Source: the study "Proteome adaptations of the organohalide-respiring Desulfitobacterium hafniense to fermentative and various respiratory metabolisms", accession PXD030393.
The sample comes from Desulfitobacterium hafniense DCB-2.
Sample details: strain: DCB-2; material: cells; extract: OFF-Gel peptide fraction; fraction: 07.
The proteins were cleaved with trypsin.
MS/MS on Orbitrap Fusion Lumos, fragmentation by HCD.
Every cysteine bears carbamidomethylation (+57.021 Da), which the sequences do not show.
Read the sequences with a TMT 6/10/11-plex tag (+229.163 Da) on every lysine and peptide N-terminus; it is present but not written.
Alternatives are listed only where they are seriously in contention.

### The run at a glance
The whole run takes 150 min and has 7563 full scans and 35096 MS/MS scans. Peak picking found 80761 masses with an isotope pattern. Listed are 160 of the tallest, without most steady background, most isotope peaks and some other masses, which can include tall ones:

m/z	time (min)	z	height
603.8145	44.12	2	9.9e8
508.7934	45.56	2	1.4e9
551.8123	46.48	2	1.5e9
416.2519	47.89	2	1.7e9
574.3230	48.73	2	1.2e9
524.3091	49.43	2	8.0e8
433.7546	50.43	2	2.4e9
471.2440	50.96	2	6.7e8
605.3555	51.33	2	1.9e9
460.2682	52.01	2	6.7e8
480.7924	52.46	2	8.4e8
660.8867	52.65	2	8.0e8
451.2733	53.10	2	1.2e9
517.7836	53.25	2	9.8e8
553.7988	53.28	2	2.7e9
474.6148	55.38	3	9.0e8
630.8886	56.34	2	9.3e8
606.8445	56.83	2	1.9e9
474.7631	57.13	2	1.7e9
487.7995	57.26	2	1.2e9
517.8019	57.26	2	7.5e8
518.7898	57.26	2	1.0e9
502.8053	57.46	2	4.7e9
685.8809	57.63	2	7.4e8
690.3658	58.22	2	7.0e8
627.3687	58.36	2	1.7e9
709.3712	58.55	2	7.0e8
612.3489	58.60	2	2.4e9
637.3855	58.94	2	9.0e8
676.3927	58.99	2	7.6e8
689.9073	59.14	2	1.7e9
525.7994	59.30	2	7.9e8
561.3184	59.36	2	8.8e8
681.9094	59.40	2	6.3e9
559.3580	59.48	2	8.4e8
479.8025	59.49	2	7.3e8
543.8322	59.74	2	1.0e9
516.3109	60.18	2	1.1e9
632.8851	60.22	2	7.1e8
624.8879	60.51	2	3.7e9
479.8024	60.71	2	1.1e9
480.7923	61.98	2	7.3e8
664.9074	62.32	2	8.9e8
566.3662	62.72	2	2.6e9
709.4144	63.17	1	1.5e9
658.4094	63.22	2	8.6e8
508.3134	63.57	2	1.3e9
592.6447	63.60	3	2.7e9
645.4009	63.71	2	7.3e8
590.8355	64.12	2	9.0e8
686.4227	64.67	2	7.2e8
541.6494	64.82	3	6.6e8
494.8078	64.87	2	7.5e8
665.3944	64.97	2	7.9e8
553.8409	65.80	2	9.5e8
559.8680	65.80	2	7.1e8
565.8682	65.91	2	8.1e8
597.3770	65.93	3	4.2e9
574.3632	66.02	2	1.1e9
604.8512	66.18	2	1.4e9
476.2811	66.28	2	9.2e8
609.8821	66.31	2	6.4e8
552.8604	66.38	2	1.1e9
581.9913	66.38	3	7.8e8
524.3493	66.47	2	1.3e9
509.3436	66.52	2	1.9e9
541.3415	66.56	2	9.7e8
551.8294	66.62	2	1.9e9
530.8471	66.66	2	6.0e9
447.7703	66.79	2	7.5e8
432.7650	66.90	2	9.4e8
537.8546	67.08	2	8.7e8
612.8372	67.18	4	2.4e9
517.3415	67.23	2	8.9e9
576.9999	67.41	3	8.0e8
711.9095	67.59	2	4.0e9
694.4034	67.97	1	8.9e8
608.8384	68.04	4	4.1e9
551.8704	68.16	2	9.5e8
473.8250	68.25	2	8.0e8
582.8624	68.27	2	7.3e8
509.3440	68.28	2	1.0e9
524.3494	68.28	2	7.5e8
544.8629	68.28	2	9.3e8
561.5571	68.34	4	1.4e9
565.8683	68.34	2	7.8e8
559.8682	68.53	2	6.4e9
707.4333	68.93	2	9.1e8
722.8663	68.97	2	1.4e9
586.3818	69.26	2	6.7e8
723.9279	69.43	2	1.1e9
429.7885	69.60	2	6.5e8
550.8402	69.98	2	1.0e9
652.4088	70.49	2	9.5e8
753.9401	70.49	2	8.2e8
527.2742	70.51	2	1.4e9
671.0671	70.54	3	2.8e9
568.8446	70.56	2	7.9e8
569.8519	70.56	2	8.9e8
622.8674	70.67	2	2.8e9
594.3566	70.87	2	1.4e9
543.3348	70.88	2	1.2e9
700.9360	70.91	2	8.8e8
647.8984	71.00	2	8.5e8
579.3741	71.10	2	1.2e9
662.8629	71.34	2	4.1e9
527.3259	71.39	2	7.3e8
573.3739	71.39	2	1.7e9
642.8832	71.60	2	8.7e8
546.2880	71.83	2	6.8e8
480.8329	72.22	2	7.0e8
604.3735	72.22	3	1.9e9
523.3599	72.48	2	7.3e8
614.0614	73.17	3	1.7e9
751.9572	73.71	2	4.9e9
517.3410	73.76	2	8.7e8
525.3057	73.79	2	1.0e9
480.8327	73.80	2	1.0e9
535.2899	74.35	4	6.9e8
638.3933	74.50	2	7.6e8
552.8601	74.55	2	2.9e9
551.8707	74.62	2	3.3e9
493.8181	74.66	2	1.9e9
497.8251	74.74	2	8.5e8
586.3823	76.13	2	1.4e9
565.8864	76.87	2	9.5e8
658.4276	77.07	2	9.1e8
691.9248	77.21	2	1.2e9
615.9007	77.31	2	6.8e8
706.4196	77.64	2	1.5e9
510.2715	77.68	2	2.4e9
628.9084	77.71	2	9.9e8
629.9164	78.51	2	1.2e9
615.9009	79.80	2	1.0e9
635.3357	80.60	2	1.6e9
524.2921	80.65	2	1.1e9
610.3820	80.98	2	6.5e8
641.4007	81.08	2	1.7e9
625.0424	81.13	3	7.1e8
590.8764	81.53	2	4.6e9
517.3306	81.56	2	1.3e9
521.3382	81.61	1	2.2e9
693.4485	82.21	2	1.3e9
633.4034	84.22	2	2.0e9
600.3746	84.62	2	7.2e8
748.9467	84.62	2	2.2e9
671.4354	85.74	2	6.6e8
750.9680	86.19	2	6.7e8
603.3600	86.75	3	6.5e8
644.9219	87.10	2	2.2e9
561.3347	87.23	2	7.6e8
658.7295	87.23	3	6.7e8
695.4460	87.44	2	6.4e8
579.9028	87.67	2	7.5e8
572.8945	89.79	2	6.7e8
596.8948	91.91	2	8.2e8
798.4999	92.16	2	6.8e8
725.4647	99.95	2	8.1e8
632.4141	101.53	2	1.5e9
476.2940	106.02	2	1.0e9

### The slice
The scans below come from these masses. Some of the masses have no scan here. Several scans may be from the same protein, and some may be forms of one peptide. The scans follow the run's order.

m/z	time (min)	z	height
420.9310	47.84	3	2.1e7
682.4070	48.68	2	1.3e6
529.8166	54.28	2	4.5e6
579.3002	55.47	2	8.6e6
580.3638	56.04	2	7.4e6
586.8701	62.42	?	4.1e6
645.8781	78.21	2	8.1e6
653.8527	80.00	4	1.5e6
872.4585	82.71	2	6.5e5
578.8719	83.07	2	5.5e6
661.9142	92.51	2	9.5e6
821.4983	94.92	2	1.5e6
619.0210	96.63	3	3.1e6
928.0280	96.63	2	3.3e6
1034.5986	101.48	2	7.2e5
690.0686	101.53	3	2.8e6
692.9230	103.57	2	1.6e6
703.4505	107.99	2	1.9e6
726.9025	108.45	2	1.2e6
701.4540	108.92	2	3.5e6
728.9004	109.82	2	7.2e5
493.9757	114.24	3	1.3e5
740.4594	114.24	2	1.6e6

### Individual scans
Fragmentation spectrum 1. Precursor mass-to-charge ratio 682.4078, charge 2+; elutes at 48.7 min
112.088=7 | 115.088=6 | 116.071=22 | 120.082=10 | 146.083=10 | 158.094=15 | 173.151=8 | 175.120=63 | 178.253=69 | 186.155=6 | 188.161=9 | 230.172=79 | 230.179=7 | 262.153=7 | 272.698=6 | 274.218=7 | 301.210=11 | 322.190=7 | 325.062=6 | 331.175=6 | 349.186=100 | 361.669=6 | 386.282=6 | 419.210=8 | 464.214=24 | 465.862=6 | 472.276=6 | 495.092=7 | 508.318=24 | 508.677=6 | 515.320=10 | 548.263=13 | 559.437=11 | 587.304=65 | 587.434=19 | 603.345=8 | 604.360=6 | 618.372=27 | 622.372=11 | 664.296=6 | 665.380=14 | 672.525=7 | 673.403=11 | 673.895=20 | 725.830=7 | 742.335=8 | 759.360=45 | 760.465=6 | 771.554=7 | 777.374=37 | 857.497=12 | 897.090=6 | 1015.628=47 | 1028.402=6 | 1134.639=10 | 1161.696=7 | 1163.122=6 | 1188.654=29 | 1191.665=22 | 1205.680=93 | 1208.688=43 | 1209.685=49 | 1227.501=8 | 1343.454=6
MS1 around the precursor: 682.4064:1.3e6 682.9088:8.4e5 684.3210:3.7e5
Peak labels:
175.12  y1 +R
262.15  y2 +S
349.19  y3 +S
464.21  y4 +D
664.30  y6 +AE
777.37  y7 +L
587.43  b1 +K
771.55  b3 +LA
1015.63  b5 +ED
508.32  b5++
158.09  y1-NH3
331.18  y3-H2O
559.44  a1
672.53  a2
673.40  precursor-H2O++
673.90  precursor-NH3++
112.09  imm R-NH3
230.17  intact tag
Rank 1: KLAEDSSR
Confidence in the match: confident
Other candidates: nothing close
Source protein: Methyl-accepting chemotaxis sensory transducer (Dhaf_4516, B8FWL9)

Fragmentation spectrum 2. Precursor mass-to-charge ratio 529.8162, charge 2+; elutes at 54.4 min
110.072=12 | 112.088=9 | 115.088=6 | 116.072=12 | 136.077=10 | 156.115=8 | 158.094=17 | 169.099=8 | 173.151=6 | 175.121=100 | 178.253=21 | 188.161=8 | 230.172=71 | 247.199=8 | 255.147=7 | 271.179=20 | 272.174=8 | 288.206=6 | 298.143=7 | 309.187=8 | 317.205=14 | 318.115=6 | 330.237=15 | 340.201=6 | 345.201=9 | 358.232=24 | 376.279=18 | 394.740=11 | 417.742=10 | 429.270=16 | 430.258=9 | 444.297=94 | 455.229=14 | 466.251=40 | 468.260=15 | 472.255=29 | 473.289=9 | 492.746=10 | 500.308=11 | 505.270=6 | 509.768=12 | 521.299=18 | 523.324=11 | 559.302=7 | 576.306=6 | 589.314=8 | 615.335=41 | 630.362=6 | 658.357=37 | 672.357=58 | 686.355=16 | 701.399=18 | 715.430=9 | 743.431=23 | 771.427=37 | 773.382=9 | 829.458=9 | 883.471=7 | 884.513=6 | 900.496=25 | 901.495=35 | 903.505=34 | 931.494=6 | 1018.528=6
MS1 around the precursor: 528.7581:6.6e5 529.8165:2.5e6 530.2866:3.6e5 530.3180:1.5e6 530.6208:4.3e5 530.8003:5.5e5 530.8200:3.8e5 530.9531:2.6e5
Peak labels:
175.12  y1 +R
288.21  y2 +I
444.30  y4 +GV
630.36  y6 +AD
701.40  y7 +A
358.23  b1 +Q
429.27  b2 +A
500.31  b3 +A
615.34  b4 +D
672.36  b5 +G
771.43  b6 +V
884.51  b7 +I
158.09  y1-NH3
271.18  y2-NH3
330.24  a1
743.43  a6
521.30  precursor-NH3++
112.09  imm R-NH3
230.17  intact tag
Rank 1: QAADGVIR
Confidence in the match: confident
Other candidates: nothing close
Source protein: Aldehyde Dehydrogenase (Dhaf_2634, B8FW48)

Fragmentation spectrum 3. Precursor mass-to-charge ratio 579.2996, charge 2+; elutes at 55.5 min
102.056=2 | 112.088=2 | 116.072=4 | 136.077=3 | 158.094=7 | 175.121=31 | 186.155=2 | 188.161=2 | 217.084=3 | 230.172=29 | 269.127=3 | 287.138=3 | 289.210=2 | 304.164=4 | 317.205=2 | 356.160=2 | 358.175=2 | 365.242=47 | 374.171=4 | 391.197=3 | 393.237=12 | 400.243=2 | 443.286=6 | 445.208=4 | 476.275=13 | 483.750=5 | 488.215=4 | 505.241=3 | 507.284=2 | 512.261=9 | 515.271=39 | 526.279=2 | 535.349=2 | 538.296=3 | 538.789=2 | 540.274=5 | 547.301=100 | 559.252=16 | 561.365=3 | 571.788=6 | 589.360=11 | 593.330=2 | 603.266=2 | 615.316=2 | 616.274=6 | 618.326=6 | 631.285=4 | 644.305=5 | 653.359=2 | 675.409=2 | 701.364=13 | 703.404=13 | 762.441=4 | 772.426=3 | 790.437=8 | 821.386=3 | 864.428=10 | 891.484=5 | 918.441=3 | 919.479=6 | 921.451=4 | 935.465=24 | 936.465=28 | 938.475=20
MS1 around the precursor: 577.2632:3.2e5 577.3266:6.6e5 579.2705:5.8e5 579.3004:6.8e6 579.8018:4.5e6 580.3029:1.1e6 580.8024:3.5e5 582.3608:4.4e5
Peak labels:
175.12  y1 +R
304.16  y2 +E
391.20  y3 +S
505.24  y4 +N
618.33  y5 +L
393.24  b1 +Y
540.27  b2 +M[+15.9949]
653.36  b3 +L
158.09  y1-NH3
287.14  y2-NH3
374.17  y3-NH3
488.22  y4-NH3
701.36  y6-CH4SO
476.28  b2-CH4SO
589.36  b3-CH4SO
703.40  b4-CH4SO
790.44  b5-CH4SO
919.48  b6-CH4SO
365.24  a1
547.30  precursor-CH4SO++
102.06  imm E
112.09  imm R-NH3
136.08  imm Y
230.17  intact tag
Rank 1: YM[+15.9949]LNSER
Confidence in the match: confident
Other candidates: nothing close
Source protein: Putative competence-damage inducible protein (cinA, B8G081)

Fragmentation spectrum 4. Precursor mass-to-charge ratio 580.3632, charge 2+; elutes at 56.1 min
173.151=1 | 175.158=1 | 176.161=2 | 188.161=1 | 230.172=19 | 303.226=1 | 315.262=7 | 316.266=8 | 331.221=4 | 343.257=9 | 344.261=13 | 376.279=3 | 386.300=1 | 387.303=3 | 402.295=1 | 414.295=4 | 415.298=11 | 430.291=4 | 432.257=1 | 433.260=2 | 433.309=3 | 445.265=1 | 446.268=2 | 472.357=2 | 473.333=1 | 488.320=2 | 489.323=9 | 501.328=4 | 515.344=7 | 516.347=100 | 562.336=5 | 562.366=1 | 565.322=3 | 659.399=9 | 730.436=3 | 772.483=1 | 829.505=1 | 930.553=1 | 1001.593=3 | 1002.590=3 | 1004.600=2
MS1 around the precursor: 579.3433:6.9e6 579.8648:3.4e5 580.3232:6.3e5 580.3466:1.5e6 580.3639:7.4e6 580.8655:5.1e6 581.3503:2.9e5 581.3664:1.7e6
Peak labels:
376.28  y1 +K
772.48  y5
230.17  intact tag
Rank 1: SAPVAEK
Confidence in the match: possible
Other candidates: nothing close
Source protein: Signal transduction histidine kinase, LytS (Dhaf_4305, B8FUP0), if the peptide is right

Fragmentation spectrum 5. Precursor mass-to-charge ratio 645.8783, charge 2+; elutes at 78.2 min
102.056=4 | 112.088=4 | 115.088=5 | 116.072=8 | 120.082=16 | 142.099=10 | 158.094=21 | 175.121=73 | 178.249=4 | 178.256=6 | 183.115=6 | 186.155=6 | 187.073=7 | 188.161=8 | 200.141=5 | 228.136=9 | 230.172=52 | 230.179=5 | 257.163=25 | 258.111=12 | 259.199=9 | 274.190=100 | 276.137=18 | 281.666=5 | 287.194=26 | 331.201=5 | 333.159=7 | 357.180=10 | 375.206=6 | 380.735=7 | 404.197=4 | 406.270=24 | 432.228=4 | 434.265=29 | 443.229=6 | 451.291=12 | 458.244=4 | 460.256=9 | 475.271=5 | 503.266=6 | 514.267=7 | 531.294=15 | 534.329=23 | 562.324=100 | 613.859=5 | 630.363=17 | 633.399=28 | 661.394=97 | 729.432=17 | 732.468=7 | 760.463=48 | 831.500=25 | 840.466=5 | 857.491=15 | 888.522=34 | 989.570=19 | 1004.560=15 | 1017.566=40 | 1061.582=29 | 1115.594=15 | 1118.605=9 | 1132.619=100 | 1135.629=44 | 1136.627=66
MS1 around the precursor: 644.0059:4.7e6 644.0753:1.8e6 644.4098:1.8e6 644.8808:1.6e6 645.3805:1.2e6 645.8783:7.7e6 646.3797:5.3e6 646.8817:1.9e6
Peak labels:
175.12  y1 +R
274.19  y2 +V
460.26  y4 +GE
531.29  y5 +A
630.36  y6 +V
729.43  y7 +V
857.49  y8 +Q
1004.56  y9 +F
287.19  b1 +G
434.27  b2 +F
562.32  b3 +Q
661.39  b4 +V
760.46  b5 +V
831.50  b6 +A
888.52  b7 +G
1017.57  b8 +E
158.09  y1-NH3
257.16  y2-NH3
443.23  y4-NH3
514.27  y5-NH3
840.47  y8-NH3
259.20  a1
406.27  a2
534.33  a3
633.40  a4
732.47  a5
989.57  a8
187.07  int(GE)
200.14  int(QV-CO)
228.14  int(QV)
258.11  int(AGE)
276.14  int(FQ)
357.18  int(VAGE)
375.21  int(FQV)
102.06  imm E
112.09  imm R-NH3
120.08  imm F
230.17  intact tag
Rank 1: GFQVVAGEVR
Confidence in the match: confident
Other candidates: nothing close
Source protein: Methyl-accepting chemotaxis sensory transducer (Dhaf_4516, B8FWL9)

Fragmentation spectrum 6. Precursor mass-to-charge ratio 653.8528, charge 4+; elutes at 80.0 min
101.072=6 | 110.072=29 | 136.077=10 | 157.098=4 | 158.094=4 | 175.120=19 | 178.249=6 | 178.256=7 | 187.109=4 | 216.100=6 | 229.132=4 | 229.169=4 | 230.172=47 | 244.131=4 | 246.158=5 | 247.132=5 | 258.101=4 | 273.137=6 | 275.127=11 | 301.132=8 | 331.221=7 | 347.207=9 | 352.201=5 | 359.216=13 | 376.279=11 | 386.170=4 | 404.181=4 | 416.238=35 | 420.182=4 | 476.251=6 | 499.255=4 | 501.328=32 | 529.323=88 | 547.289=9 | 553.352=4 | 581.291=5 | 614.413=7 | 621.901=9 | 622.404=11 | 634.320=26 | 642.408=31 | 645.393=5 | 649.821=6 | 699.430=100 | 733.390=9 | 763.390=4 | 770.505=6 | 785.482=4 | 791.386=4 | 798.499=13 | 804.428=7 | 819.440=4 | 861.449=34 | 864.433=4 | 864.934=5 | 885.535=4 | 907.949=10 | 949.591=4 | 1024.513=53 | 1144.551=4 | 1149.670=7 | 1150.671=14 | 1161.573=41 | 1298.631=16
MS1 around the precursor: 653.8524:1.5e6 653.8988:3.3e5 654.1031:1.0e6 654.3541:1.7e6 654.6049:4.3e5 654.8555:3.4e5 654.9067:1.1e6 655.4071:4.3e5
Peak labels:
175.12  y1 +R
246.16  y2 +A
347.21  y3 +T
476.25  y4 +E
547.29  y5 +A
634.32  y6 +S
733.39  y7 +V
804.43  y8 +A
861.45  y9 +G
1024.51  y10 +Y
1161.57  y11 +H
581.29  y11++
1298.63  y12 +H
649.82  y12++
864.43  y16++
907.95  y17++ +S
359.22  b1 +E
416.24  b2 +G
529.32  b3 +L
642.41  b4 +L
699.43  b5 +G
798.50  b6 +V
885.54  b7 +S
158.09  y1-NH3
229.13  y2-NH3
1144.55  y11-NH3
331.22  a1
501.33  a3
614.41  a4
770.51  a6
157.10  int(GV)
187.11  int(VS)
216.10  int(SQ)
244.13  int(GVS)
247.13  int(HH-CO)
273.14  int(HY-CO)
275.13  int(HH)
301.13  int(HY)
352.20  int(TLH)
404.18  int(SSQT)
101.07  imm Q
110.07  imm H
136.08  imm Y
230.17  intact tag
864.93  y16++ isotope
Rank 1: EGLLGVSSQTLHHYGAVSAETAR
Confidence in the match: confident
Other candidates: nothing close
Source protein: Putative competence-damage inducible protein (cinA, B8G081)

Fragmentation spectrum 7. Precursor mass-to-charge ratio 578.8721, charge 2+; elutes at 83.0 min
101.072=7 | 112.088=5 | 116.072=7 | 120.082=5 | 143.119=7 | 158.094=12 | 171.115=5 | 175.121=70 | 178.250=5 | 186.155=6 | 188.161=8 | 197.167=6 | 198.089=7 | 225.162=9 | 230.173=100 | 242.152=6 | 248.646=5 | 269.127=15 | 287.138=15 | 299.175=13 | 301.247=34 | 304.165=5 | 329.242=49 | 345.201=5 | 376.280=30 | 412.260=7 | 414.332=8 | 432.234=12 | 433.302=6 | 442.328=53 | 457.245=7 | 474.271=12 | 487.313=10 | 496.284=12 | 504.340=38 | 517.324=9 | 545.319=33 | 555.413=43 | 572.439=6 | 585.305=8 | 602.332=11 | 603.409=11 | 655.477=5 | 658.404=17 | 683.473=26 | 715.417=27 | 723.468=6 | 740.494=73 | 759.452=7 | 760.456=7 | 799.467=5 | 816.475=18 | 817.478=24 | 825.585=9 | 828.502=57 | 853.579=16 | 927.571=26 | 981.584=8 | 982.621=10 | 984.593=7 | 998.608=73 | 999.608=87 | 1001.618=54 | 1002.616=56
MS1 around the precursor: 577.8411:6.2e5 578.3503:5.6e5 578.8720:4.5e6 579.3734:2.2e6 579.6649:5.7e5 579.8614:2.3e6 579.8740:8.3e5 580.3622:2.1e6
Peak labels:
175.12  y1 +R
304.17  y2 +E
474.27  y4 +GI
602.33  y5 +Q
715.42  y6 +L
828.50  y7 +I
329.24  b1 +V
442.33  b2 +I
555.41  b3 +L
683.47  b4 +Q
740.49  b5 +G
853.58  b6 +I
982.62  b7 +E
158.09  y1-NH3
287.14  y2-NH3
457.25  y4-NH3
585.31  y5-NH3
723.47  b5-NH3
301.25  a1
414.33  a2
655.48  a4
825.59  a6
143.12  int(GI-CO)
171.12  int(GI)
242.15  int(LQ)
299.18  int(LQG)
412.26  int(ILQG)
101.07  imm Q
112.09  imm R-NH3
230.17  intact tag
Rank 1: VILQGIER
Confidence in the match: confident
Other candidates: nothing close
Source protein: Putative competence-damage inducible protein (cinA, B8G081)
Further peaks fit a co-eluting peptide: DSLITGVNTVQK, 3+, precursor 578.35. Ions: y1 376.28, b2 432.23, y2 504.34, b3 545.32, y3 603.41, b4 658.40, b5 759.45, b6 816.48

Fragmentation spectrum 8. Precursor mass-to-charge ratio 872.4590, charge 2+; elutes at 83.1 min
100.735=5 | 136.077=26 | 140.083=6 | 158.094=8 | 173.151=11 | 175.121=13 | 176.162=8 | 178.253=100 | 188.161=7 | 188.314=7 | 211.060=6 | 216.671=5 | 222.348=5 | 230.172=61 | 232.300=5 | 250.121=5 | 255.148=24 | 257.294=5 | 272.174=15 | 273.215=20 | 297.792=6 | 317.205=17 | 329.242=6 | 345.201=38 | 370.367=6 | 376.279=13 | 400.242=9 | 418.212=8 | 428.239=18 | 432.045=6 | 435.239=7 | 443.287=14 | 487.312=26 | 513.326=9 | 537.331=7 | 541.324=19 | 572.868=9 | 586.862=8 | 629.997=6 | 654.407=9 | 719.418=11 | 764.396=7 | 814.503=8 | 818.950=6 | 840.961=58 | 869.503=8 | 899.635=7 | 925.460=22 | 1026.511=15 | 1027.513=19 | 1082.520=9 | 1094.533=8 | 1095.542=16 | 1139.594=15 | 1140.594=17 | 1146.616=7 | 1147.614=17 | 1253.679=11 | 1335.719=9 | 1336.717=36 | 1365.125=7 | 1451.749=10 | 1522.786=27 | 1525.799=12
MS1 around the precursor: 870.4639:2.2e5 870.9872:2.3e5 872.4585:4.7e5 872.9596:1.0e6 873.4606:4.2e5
Peak labels:
175.12  y1 +R
272.17  y2 +P
435.24  y3 +Y
925.46  y8
1026.51  y9 +T
1139.59  y10 +I
345.20  b1 +D
158.09  y1-NH3
255.15  y2-NH3
418.21  y3-NH3
1335.72  y12-CH4SO
428.24  b2-CH4SO
541.32  b3-CH4SO
654.41  b4-CH4SO
869.50  b7-CH4SO
1146.62  b9-CH4SO
317.21  a1
136.08  imm Y
230.17  intact tag
1027.51  y9 isotope
1140.59  y10 isotope
Rank 1: DM[+15.9949]IITGGYNVYPR
Confidence in the match: probable
Other candidates: nothing close
Source protein: AMP-dependent synthetase and ligase (Dhaf_3638, B8FQW8)

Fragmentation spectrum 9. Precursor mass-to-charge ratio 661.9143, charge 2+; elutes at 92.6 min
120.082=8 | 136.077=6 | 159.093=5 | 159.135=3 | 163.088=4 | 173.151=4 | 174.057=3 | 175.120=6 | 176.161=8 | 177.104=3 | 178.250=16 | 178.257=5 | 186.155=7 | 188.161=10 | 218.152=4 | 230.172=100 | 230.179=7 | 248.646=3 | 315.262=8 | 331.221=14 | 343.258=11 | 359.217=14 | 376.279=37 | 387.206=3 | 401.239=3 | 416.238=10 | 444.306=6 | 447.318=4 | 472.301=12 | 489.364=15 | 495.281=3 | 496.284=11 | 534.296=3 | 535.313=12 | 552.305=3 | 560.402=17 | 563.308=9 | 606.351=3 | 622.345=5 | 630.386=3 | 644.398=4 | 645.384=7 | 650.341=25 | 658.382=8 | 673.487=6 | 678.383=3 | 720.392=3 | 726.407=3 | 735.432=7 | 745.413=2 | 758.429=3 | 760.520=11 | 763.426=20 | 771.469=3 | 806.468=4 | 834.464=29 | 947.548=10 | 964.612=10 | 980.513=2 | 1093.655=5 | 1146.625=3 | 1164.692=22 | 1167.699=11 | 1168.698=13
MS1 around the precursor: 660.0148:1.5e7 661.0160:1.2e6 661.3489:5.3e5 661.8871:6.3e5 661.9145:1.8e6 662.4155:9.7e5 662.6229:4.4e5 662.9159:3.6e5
Peak labels:
376.28  y1 +K
489.36  y2 +I
560.40  y3 +A
673.49  y4 +L
760.52  y5 +S
964.61  y7 +GF
359.22  b1 +E
416.24  b2 +G
563.31  b3 +F
650.34  b4 +S
763.43  b5 +L
834.46  b6 +A
947.55  b7 +I
745.41  b5-H2O
331.22  a1
535.31  a3
622.35  a4
735.43  a5
806.47  a6
120.08  imm F
230.17  intact tag
Rank 1: EGFSLAIK
Confidence in the match: confident
Other candidates: nothing close
Source protein: Methyl-accepting chemotaxis sensory transducer (Dhaf_4516, B8FWL9)

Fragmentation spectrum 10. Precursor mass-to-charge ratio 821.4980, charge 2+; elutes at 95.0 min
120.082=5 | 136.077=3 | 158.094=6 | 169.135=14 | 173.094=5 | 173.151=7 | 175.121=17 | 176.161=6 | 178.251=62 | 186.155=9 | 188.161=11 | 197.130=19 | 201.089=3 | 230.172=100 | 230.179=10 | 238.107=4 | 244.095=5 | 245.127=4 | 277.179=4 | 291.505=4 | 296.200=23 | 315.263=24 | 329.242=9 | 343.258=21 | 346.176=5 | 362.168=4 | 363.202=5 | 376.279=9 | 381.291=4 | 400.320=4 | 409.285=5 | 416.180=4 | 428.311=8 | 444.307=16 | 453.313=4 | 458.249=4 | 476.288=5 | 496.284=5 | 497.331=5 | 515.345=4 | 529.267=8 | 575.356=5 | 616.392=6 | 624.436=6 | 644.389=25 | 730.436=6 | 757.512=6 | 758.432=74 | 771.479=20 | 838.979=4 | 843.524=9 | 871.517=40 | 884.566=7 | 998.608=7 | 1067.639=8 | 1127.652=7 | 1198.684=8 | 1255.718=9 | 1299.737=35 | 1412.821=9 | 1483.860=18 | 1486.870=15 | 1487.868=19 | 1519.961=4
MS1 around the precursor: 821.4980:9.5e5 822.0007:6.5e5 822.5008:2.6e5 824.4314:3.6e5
Peak labels:
175.12  y1 +R
363.20  y3 +TS
476.29  y4 +I
575.36  y5 +V
771.48  y7 +PV
884.57  y8 +I
998.61  y9 +N
1127.65  y10 +E
1198.68  y11 +A
1299.74  y12 +T
343.26  b1 +I
444.31  b2 +T
515.35  b3 +A
644.39  b4 +E
758.43  b5 +N
871.52  b6 +I
1067.64  b8 +PV
158.09  y1-NH3
245.13  y2-NH3
346.18  y3-NH3
497.33  b3-H2O
315.26  a1
616.39  a4
730.44  a5
843.52  a6
169.14  int(PV-CO)
173.09  int(TA)
197.13  int(PV)
201.09  int(AE)
244.10  int(EN)
296.20  int(PVV)
409.29  int(IPVV)
416.18  int(TAEN)
230.17  intact tag
Rank 1: ITAENIPVVITSR
Confidence in the match: confident
Other candidates: nothing close
Source protein: asparaginase (Dhaf_3068, B8G030)

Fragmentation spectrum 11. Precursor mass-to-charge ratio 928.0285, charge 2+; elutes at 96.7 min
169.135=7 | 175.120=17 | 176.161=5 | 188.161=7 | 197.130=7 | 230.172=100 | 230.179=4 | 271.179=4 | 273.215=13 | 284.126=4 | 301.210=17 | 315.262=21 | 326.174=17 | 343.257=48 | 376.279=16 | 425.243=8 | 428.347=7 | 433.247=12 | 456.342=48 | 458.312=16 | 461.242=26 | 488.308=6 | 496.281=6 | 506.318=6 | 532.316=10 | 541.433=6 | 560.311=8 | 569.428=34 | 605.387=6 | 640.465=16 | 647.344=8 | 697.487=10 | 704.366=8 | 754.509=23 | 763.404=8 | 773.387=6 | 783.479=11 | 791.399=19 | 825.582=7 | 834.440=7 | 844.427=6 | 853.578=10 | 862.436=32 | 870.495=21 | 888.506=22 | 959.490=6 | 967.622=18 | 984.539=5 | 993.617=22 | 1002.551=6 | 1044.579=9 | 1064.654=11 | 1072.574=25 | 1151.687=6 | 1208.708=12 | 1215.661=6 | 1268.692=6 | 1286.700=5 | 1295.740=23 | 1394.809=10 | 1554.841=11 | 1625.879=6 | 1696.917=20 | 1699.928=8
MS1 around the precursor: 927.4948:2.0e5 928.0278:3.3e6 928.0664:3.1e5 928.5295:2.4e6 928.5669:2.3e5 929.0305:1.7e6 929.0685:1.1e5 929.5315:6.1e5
Peak labels:
175.12  y1 +R
458.31  y4 +VAL
783.48  y7 +PVE
993.62  y9 +PL
1064.65  y10 +A
1151.69  y11 +S
1208.71  y12 +G
1295.74  y13 +S
1394.81  y14 +V
1554.84  y15 +C
301.21  b1 +A
461.24  b2 +C
560.31  b3 +V
647.34  b4 +S
704.37  b5 +G
791.40  b6 +S
862.44  b7 +A
959.49  b8 +P
1072.57  b9 +L
1268.69  b11 +PV
271.18  y2-NH3
488.31  y9-H2O++
773.39  b6-H2O
844.43  b7-H2O
273.22  a1
433.25  a2
532.32  a3
763.40  a6
834.44  a7
1044.58  a9
326.17  int(PVE)
425.24  int(PVEV)
496.28  int(PVEVA)
230.17  intact tag
Rank 1: ACVSGSAPLPVEVALR
Confidence in the match: confident
Other candidates: nothing close
Source protein: AMP-dependent synthetase and ligase (Dhaf_3638, B8FQW8)

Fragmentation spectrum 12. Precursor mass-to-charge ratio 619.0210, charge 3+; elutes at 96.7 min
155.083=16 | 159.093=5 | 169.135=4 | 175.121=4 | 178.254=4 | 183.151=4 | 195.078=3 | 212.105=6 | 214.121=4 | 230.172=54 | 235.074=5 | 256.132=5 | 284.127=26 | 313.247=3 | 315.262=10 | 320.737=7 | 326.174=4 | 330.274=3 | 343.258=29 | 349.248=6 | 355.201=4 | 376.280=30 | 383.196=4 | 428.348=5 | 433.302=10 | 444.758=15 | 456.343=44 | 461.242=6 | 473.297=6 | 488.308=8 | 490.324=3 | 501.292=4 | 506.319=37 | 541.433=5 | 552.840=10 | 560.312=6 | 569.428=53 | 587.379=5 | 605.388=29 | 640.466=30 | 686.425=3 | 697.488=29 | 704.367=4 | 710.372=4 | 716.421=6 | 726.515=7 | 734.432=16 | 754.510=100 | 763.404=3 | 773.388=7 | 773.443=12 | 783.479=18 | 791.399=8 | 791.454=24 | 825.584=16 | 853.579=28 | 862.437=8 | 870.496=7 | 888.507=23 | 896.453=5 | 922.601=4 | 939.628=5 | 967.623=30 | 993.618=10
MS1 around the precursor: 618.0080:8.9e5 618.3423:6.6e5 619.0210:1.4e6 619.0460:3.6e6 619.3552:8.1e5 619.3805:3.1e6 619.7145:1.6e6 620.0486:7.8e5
The same neutral mass as scan 11, in a different charge state and at about the same time. Shared peaks include scan 11's b2, b3, b5, b6, b7, y1, y7 and y9.
Peak labels:
175.12  y1 +R
686.43  y6
783.48  y7 +P
993.62  y9 +PL
461.24  b2 +AC
560.31  b3 +V
704.37  b5 +SG
791.40  b6 +S
862.44  b7 +A
488.31  y9-H2O++
773.39  b6-H2O
763.40  a6
230.17  intact tag
Rank 1: ACVSGSAPLPVEVALR
Confidence in the match: probable
Other candidates: nothing close
Source protein: AMP-dependent synthetase and ligase (Dhaf_3638, B8FQW8)

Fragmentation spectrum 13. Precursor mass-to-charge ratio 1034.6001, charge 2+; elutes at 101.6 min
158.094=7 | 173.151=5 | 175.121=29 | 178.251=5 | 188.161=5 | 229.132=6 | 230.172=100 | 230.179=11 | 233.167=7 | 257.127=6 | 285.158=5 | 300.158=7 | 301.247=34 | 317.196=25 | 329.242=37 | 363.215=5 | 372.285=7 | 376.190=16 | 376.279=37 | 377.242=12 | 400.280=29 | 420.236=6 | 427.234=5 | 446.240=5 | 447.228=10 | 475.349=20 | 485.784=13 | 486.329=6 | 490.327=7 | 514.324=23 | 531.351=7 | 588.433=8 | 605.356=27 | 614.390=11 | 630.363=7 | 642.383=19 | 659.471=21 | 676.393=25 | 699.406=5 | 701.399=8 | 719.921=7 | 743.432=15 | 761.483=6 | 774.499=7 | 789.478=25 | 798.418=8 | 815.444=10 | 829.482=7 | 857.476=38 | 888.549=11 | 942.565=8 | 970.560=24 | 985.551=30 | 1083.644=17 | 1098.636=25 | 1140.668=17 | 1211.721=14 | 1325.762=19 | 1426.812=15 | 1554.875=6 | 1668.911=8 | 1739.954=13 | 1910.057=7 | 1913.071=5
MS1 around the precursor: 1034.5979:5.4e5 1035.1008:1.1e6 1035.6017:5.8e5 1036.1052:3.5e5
Peak labels:
175.12  y1 +R
317.20  y3 +AA
446.24  y4 +E
630.36  y6 +AI
701.40  y7 +A
815.44  y8 +N
985.55  y10 +GL
1098.64  y11 +L
1211.72  y12 +L
1325.76  y13 +N
1426.81  y14 +T
1554.88  y15 +Q
1668.91  y16 +N
1739.95  y17 +A
329.24  b1 +V
400.28  b2 +A
514.32  b3 +N
642.38  b4 +Q
743.43  b5 +T
857.48  b6 +N
970.56  b7 +L
1083.64  b8 +L
1140.67  b9 +G
158.09  y1-NH3
229.13  y2-NH3
798.42  y8-NH3
301.25  a1
372.29  a2
486.33  a3
614.39  a4
829.48  a6
942.57  a7
257.13  int(NAA)
285.16  int(GLN)
230.17  intact tag
Rank 1: VANQTNLLGLNAAIEAAR
Confidence in the match: confident
Other candidates: nothing close
Source protein: Methyl-accepting chemotaxis sensory transducer (Dhaf_4516, B8FWL9)

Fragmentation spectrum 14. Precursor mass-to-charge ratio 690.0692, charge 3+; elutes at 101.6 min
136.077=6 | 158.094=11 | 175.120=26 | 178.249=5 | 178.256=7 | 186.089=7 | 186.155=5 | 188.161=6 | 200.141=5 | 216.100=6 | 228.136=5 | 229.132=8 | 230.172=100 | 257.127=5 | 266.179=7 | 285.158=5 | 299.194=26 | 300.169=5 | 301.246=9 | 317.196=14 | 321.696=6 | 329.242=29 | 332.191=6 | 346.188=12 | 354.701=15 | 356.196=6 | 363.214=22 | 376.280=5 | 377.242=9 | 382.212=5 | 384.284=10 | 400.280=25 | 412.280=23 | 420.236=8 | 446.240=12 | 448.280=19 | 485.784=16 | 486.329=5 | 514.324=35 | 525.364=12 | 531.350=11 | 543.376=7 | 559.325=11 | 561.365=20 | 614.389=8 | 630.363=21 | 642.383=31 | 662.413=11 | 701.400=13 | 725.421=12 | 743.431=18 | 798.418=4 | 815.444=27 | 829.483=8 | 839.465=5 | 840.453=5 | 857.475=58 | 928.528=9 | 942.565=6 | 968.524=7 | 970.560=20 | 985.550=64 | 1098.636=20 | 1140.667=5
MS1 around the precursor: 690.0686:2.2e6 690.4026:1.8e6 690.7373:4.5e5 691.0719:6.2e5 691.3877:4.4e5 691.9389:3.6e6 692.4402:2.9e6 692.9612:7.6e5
Same neutral mass as scan 13, at another charge and at about the same time. The peaks in common include that scan's y1, y3, y4, y6, y7, y8, y10 and y11.
Peak labels:
175.12  y1 +R
317.20  y3 +AA
446.24  y4 +E
559.33  y5 +I
630.36  y6 +A
701.40  y7 +A
815.44  y8 +N
928.53  y9 +L
985.55  y10 +G
1098.64  y11 +L
329.24  b1 +V
400.28  b2 +A
514.32  b3 +N
642.38  b4 +Q
743.43  b5 +T
857.48  b6 +N
970.56  b7 +L
1140.67  b9 +LG
158.09  y1-NH3
229.13  y2-NH3
300.17  y3-NH3
798.42  y8-NH3
968.52  y10-NH3
725.42  b5-H2O
839.47  b6-H2O
840.45  b6-NH3
301.25  a1
486.33  a3
614.39  a4
829.48  a6
942.57  a7
186.09  int(AN)
200.14  int(NL-CO)
216.10  int(TN)
228.14  int(NL)
257.13  int(NAA)
285.16  int(GLN)
356.20  int(GLNA)
230.17  intact tag
Rank 1: VANQTNLLGLNAAIEAAR
Confidence in the match: confident
Other candidates: nothing close
Source protein: Methyl-accepting chemotaxis sensory transducer (Dhaf_4516, B8FWL9)

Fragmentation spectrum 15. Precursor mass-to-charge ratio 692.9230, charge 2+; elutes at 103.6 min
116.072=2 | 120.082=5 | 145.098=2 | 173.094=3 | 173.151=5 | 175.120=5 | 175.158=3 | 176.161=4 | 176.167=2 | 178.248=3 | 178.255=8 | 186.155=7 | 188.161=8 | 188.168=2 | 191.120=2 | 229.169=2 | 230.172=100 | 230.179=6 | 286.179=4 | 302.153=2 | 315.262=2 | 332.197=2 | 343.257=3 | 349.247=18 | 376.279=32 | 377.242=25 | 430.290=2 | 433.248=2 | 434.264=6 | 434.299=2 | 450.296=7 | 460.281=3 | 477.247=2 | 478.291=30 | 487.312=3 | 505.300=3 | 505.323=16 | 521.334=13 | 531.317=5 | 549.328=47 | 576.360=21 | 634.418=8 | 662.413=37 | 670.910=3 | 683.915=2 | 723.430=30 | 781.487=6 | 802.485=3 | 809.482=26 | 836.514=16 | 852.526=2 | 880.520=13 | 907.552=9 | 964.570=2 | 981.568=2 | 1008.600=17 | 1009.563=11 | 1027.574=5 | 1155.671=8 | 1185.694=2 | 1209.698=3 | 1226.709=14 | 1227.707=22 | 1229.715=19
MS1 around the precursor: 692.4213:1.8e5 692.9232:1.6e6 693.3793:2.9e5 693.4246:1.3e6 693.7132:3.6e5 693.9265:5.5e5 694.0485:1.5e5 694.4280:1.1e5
Peak labels:
376.28  y1 +K
505.32  y2 +E
576.36  y3 +A
723.43  y4 +F
836.51  y5 +L
907.55  y6 +A
1008.60  y7 +T
377.24  b1 +F
478.29  b2 +T
549.33  b3 +A
662.41  b4 +L
809.48  b5 +F
880.52  b6 +A
1009.56  b7 +E
487.31  y2-H2O
460.28  b2-H2O
531.32  b3-H2O
349.25  a1
450.30  a2
521.33  a3
634.42  a4
781.49  a5
852.53  a6
981.57  a7
683.92  precursor-H2O++
145.10  int(TA-CO)
173.09  int(TA)
286.18  int(TAL)
332.20  int(ALF)
433.25  int(TALF)
120.08  imm F
230.17  intact tag
Rank 1: FTALFAEK
Confidence in the match: confident
Other candidates: nothing close
Source protein: Aldehyde Dehydrogenase (Dhaf_2634, B8FW48)

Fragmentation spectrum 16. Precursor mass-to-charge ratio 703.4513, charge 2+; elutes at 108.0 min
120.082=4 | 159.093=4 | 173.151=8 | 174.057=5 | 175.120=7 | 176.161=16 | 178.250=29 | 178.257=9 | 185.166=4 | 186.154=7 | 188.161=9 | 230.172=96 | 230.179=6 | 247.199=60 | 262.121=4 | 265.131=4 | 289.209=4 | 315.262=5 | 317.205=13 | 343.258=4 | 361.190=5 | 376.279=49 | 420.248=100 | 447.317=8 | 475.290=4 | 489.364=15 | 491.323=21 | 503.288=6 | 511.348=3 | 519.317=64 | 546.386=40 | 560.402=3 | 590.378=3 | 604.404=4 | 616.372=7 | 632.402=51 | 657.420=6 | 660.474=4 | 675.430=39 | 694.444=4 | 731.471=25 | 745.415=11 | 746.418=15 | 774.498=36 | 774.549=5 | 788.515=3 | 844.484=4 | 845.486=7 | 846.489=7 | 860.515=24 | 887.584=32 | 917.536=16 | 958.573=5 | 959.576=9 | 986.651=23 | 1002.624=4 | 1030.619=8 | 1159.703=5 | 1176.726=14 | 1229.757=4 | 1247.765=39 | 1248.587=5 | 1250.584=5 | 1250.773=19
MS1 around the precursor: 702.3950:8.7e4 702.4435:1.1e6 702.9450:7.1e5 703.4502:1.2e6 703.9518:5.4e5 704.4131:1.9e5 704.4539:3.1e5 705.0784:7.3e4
Peak labels:
376.28  y1 +K
489.36  y2 +L
546.39  y3 +G
675.43  y4 +E
774.50  y5 +V
887.58  y6 +L
986.65  y7 +V
420.25  b1 +W[+3.9949]
519.32  b2 +V
632.40  b3 +L
731.47  b4 +V
860.52  b5 +E
917.54  b6 +G
1030.62  b7 +L
657.42  y4-H2O
491.32  a2
604.40  a3
1002.62  a7
694.44  precursor-H2O++
159.09  imm W
230.17  intact tag
Rank 1: W[+3.9949]VLVEGLK
Confidence in the match: probable
Other candidates: nothing close
Source protein: AMP-dependent synthetase and ligase (Dhaf_3638, B8FQW8)

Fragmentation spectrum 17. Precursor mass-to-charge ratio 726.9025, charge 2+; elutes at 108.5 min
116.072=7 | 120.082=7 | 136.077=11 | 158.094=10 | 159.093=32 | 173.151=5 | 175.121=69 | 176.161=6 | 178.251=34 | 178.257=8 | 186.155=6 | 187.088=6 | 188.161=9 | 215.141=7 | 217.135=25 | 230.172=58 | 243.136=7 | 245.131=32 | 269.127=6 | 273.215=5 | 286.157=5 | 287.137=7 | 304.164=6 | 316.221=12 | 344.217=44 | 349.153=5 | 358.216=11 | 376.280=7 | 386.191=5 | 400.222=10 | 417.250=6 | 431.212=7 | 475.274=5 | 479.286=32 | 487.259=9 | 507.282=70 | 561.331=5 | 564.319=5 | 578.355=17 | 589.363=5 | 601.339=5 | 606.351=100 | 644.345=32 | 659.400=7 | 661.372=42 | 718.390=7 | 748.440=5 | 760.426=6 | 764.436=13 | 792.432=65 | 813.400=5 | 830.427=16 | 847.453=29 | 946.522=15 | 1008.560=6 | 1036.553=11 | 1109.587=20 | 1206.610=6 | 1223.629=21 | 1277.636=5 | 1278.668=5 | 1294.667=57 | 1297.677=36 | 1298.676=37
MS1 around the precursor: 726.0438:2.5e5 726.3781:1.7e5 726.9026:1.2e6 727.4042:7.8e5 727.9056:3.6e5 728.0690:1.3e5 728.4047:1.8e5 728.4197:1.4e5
Peak labels:
175.12  y1 +R
304.16  y2 +E
417.25  y3 +L
564.32  y4 +F
661.37  y5 +P
847.45  y6 +W
946.52  y7 +V
1109.59  y8 +Y
344.22  b1 +N
507.28  b2 +Y
606.35  b3 +V
792.43  b4 +W
1036.55  b6 +PF
158.09  y1-NH3
286.16  y2-H2O
287.14  y2-NH3
400.22  y3-NH3
644.35  y5-NH3
830.43  y6-NH3
316.22  a1
479.29  a2
578.36  a3
764.44  a4
1008.56  a6
718.39  precursor-NH3++
215.14  int(LE-CO)
217.14  int(PF-CO)
243.14  int(LE)
245.13  int(PF)
358.22  int(PFL)
431.21  int(WPF)
487.26  int(PFLE)
120.08  imm F
136.08  imm Y
159.09  imm W
230.17  intact tag
Rank 1: NYVWPFLER
Confidence in the match: confident
Other candidates: nothing close
Source protein: Putative competence-damage inducible protein (cinA, B8G081)

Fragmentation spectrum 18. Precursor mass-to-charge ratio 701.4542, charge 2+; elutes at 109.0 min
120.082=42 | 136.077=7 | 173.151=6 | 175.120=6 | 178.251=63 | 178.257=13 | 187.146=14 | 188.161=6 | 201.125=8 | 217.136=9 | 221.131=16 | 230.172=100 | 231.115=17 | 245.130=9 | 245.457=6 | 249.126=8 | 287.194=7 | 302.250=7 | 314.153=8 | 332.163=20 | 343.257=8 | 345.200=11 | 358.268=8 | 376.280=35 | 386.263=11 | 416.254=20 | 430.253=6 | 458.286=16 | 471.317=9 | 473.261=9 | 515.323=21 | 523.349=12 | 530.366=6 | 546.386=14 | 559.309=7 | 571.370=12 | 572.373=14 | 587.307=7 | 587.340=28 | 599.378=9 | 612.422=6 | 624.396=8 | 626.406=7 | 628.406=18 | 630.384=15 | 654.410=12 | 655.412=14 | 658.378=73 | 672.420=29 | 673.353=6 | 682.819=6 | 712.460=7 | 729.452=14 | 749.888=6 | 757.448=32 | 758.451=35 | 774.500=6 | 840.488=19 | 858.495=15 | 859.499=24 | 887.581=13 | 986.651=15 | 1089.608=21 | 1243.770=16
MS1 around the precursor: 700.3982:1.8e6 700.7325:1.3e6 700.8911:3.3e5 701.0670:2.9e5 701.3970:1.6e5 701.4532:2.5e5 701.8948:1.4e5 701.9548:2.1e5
Against scan 16, the neutral mass is about 3.99 Da lighter. The peaks in common include scan 16's y1, y3, y5, y6 and y7. Shifted by that mass: that scan's b1 to 416.25, b2 to 515.32, b3 to 628.41.
Peak labels:
376.28  y1 +K
546.39  y3 +GL
774.50  y5 +VE
887.58  y6 +L
986.65  y7 +V
416.25  b1 +W
515.32  b2 +V
628.41  b3 +L
358.27  y1-H2O
230.17  intact tag
Rank 1: WVLVEGLK
Confidence in the match: likely
Other candidates: nothing close
Source protein: AMP-dependent synthetase and ligase (Dhaf_3638, B8FQW8), if the peptide is right

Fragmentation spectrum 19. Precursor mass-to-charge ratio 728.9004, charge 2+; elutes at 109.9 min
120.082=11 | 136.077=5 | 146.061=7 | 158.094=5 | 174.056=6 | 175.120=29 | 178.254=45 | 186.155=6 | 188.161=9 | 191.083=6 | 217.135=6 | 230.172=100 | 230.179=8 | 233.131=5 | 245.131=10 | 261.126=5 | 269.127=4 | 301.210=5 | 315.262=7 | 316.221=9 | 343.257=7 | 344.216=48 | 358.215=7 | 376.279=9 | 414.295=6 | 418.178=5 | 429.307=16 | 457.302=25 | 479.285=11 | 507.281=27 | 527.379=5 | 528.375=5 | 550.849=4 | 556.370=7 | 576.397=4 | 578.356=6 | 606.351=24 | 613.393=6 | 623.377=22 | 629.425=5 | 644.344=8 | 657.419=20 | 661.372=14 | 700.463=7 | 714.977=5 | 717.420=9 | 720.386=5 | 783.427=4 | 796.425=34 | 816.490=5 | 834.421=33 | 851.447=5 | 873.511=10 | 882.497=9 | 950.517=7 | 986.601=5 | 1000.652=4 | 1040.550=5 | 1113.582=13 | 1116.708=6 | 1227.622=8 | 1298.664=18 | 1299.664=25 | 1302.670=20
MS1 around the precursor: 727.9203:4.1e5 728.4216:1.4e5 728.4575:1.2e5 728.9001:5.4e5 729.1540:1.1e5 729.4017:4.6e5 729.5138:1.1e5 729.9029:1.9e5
Compared with scan 17, this peptide measures about 4.00 Da heavier. The peaks in common include that scan's b1, b2, b3, y1 and y5. Shifted by that mass: that scan's b4 to 796.43, b6 to 1040.55, y6 to 851.45, y7 to 950.52, y8 to 1113.58.
Peak labels:
175.12  y1 +R
661.37  y5
851.45  y6 +W[+3.9949]
950.52  y7 +V
1113.58  y8 +Y
344.22  b1 +N
507.28  b2 +Y
606.35  b3 +V
796.43  b4 +W[+3.9949]
1040.55  b6 +PF
158.09  y1-NH3
644.34  y5-NH3
834.42  y6-NH3
316.22  a1
479.29  a2
578.36  a3
720.39  precursor-NH3++
358.22  int(PFL)
120.08  imm F
136.08  imm Y
230.17  intact tag
Rank 1: NYVW[+3.9949]PFLER
Confidence in the match: probable
Other candidates: nothing close
Source protein: Putative competence-damage inducible protein (cinA, B8G081)

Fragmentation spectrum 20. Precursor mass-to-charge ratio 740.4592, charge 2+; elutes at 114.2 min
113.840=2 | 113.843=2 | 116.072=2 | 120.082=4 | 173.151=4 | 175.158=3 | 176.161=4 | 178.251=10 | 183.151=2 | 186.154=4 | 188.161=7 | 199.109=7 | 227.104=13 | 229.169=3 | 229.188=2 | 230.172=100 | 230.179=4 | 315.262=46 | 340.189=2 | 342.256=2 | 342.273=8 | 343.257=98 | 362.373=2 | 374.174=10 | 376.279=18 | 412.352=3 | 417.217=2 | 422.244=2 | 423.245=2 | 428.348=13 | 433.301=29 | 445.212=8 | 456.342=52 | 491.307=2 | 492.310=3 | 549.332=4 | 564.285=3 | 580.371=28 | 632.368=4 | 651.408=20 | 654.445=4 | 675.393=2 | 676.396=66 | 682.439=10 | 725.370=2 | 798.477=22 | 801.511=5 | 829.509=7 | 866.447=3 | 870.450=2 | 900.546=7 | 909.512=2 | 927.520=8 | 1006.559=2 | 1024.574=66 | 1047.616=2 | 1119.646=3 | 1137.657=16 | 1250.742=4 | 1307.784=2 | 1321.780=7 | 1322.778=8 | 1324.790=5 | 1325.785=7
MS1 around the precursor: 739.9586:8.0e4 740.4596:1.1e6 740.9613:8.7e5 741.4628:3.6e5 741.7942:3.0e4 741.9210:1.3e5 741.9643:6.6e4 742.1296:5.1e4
Peak labels:
376.28  y1 +K
433.30  y2 +G
580.37  y3 +F
651.41  y4 +A
798.48  y5 +F
927.52  y6 +E
1024.57  y7 +P
1137.66  y8 +L
343.26  b1 +L
456.34  b2 +L
682.44  b4 +PE
829.51  b5 +F
900.55  b6 +A
1047.62  b7 +F
909.51  y6-H2O
1006.56  y7-H2O
1119.65  y8-H2O
315.26  a1
428.35  a2
654.45  a4
801.51  a5
199.11  int(PE-CO)
227.10  int(PE)
340.19  int(LPE)
374.17  int(PEF)
445.21  int(PEFA)
120.08  imm F
230.17  intact tag
Rank 1: LLPEFAFGK
Confidence in the match: confident
Other candidates: nothing close
Source protein: Prokaryotic membrane lipoprotein lipid attachment site profile (Dhaf_3190, B8G1F8)

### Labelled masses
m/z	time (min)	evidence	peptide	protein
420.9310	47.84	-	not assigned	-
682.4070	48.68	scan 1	KLAEDSSR	Methyl-accepting chemotaxis sensory transducer (B8FWL9)
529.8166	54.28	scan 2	QAADGVIR	Aldehyde Dehydrogenase (B8FW48)
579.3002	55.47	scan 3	YM[+15.9949]LNSER	cinA
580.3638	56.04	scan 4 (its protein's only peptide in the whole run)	SAPVAEK (uncertain)	Signal transduction histidine kinase, LytS (B8FUP0), if the peptide is right (rests on one peptide)
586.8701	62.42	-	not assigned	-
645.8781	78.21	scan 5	GFQVVAGEVR	Methyl-accepting chemotaxis sensory transducer (B8FWL9)
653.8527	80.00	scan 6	EGLLGVSSQTLHHYGAVSAETAR	cinA
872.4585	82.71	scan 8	DM[+15.9949]IITGGYNVYPR	AMP-dependent synthetase and ligase (B8FQW8)
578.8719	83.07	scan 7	VILQGIER	cinA
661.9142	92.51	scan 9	EGFSLAIK	Methyl-accepting chemotaxis sensory transducer (B8FWL9)
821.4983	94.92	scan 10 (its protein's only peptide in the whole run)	ITAENIPVVITSR	asparaginase (B8G030) (rests on one peptide)
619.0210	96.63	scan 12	ACVSGSAPLPVEVALR	AMP-dependent synthetase and ligase (B8FQW8)
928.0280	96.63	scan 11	ACVSGSAPLPVEVALR	AMP-dependent synthetase and ligase (B8FQW8)
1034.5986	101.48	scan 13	VANQTNLLGLNAAIEAAR	Methyl-accepting chemotaxis sensory transducer (B8FWL9)
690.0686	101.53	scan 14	VANQTNLLGLNAAIEAAR	Methyl-accepting chemotaxis sensory transducer (B8FWL9)
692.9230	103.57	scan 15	FTALFAEK	Aldehyde Dehydrogenase (B8FW48)
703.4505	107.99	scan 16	W[+3.9949]VLVEGLK	AMP-dependent synthetase and ligase (B8FQW8)
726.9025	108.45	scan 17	NYVWPFLER	cinA
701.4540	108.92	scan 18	WVLVEGLK (uncertain)	AMP-dependent synthetase and ligase (B8FQW8), if the peptide is right
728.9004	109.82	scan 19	NYVW[+3.9949]PFLER	cinA
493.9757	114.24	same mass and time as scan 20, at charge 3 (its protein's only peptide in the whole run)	LLPEFAFGK	Prokaryotic membrane lipoprotein lipid attachment site profile (B8G1F8) (rests on one peptide)
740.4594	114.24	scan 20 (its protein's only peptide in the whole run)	LLPEFAFGK	Prokaryotic membrane lipoprotein lipid attachment site profile (B8G1F8) (rests on one peptide)

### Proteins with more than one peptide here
- Scans 1, 5, 9, 13 and 14: 4 peptides of Methyl-accepting chemotaxis sensory transducer (Dhaf_4516, B8FWL9). These scans cover residues 75-82, 183-200 and 207-224 of its 285 residues.
- Scans 2 and 15: 2 peptides of Aldehyde Dehydrogenase (Dhaf_2634, B8FW48). These scans cover residues 240-247 and 301-308 of its 479 residues.
- Scans 3, 6, 7, 17 and 19: 4 peptides of Putative competence-damage inducible protein (cinA, B8G081). These scans cover residues 52-59, 162-170, 311-333 and 408-414 of its 415 residues.
- Scans 8, 11, 12 and 16: 3 peptides of AMP-dependent synthetase and ligase (Dhaf_3638, B8FQW8). These scans cover residues 145-152, 306-321 and 434-446 of its 543 residues. Scan 18 may belong here too.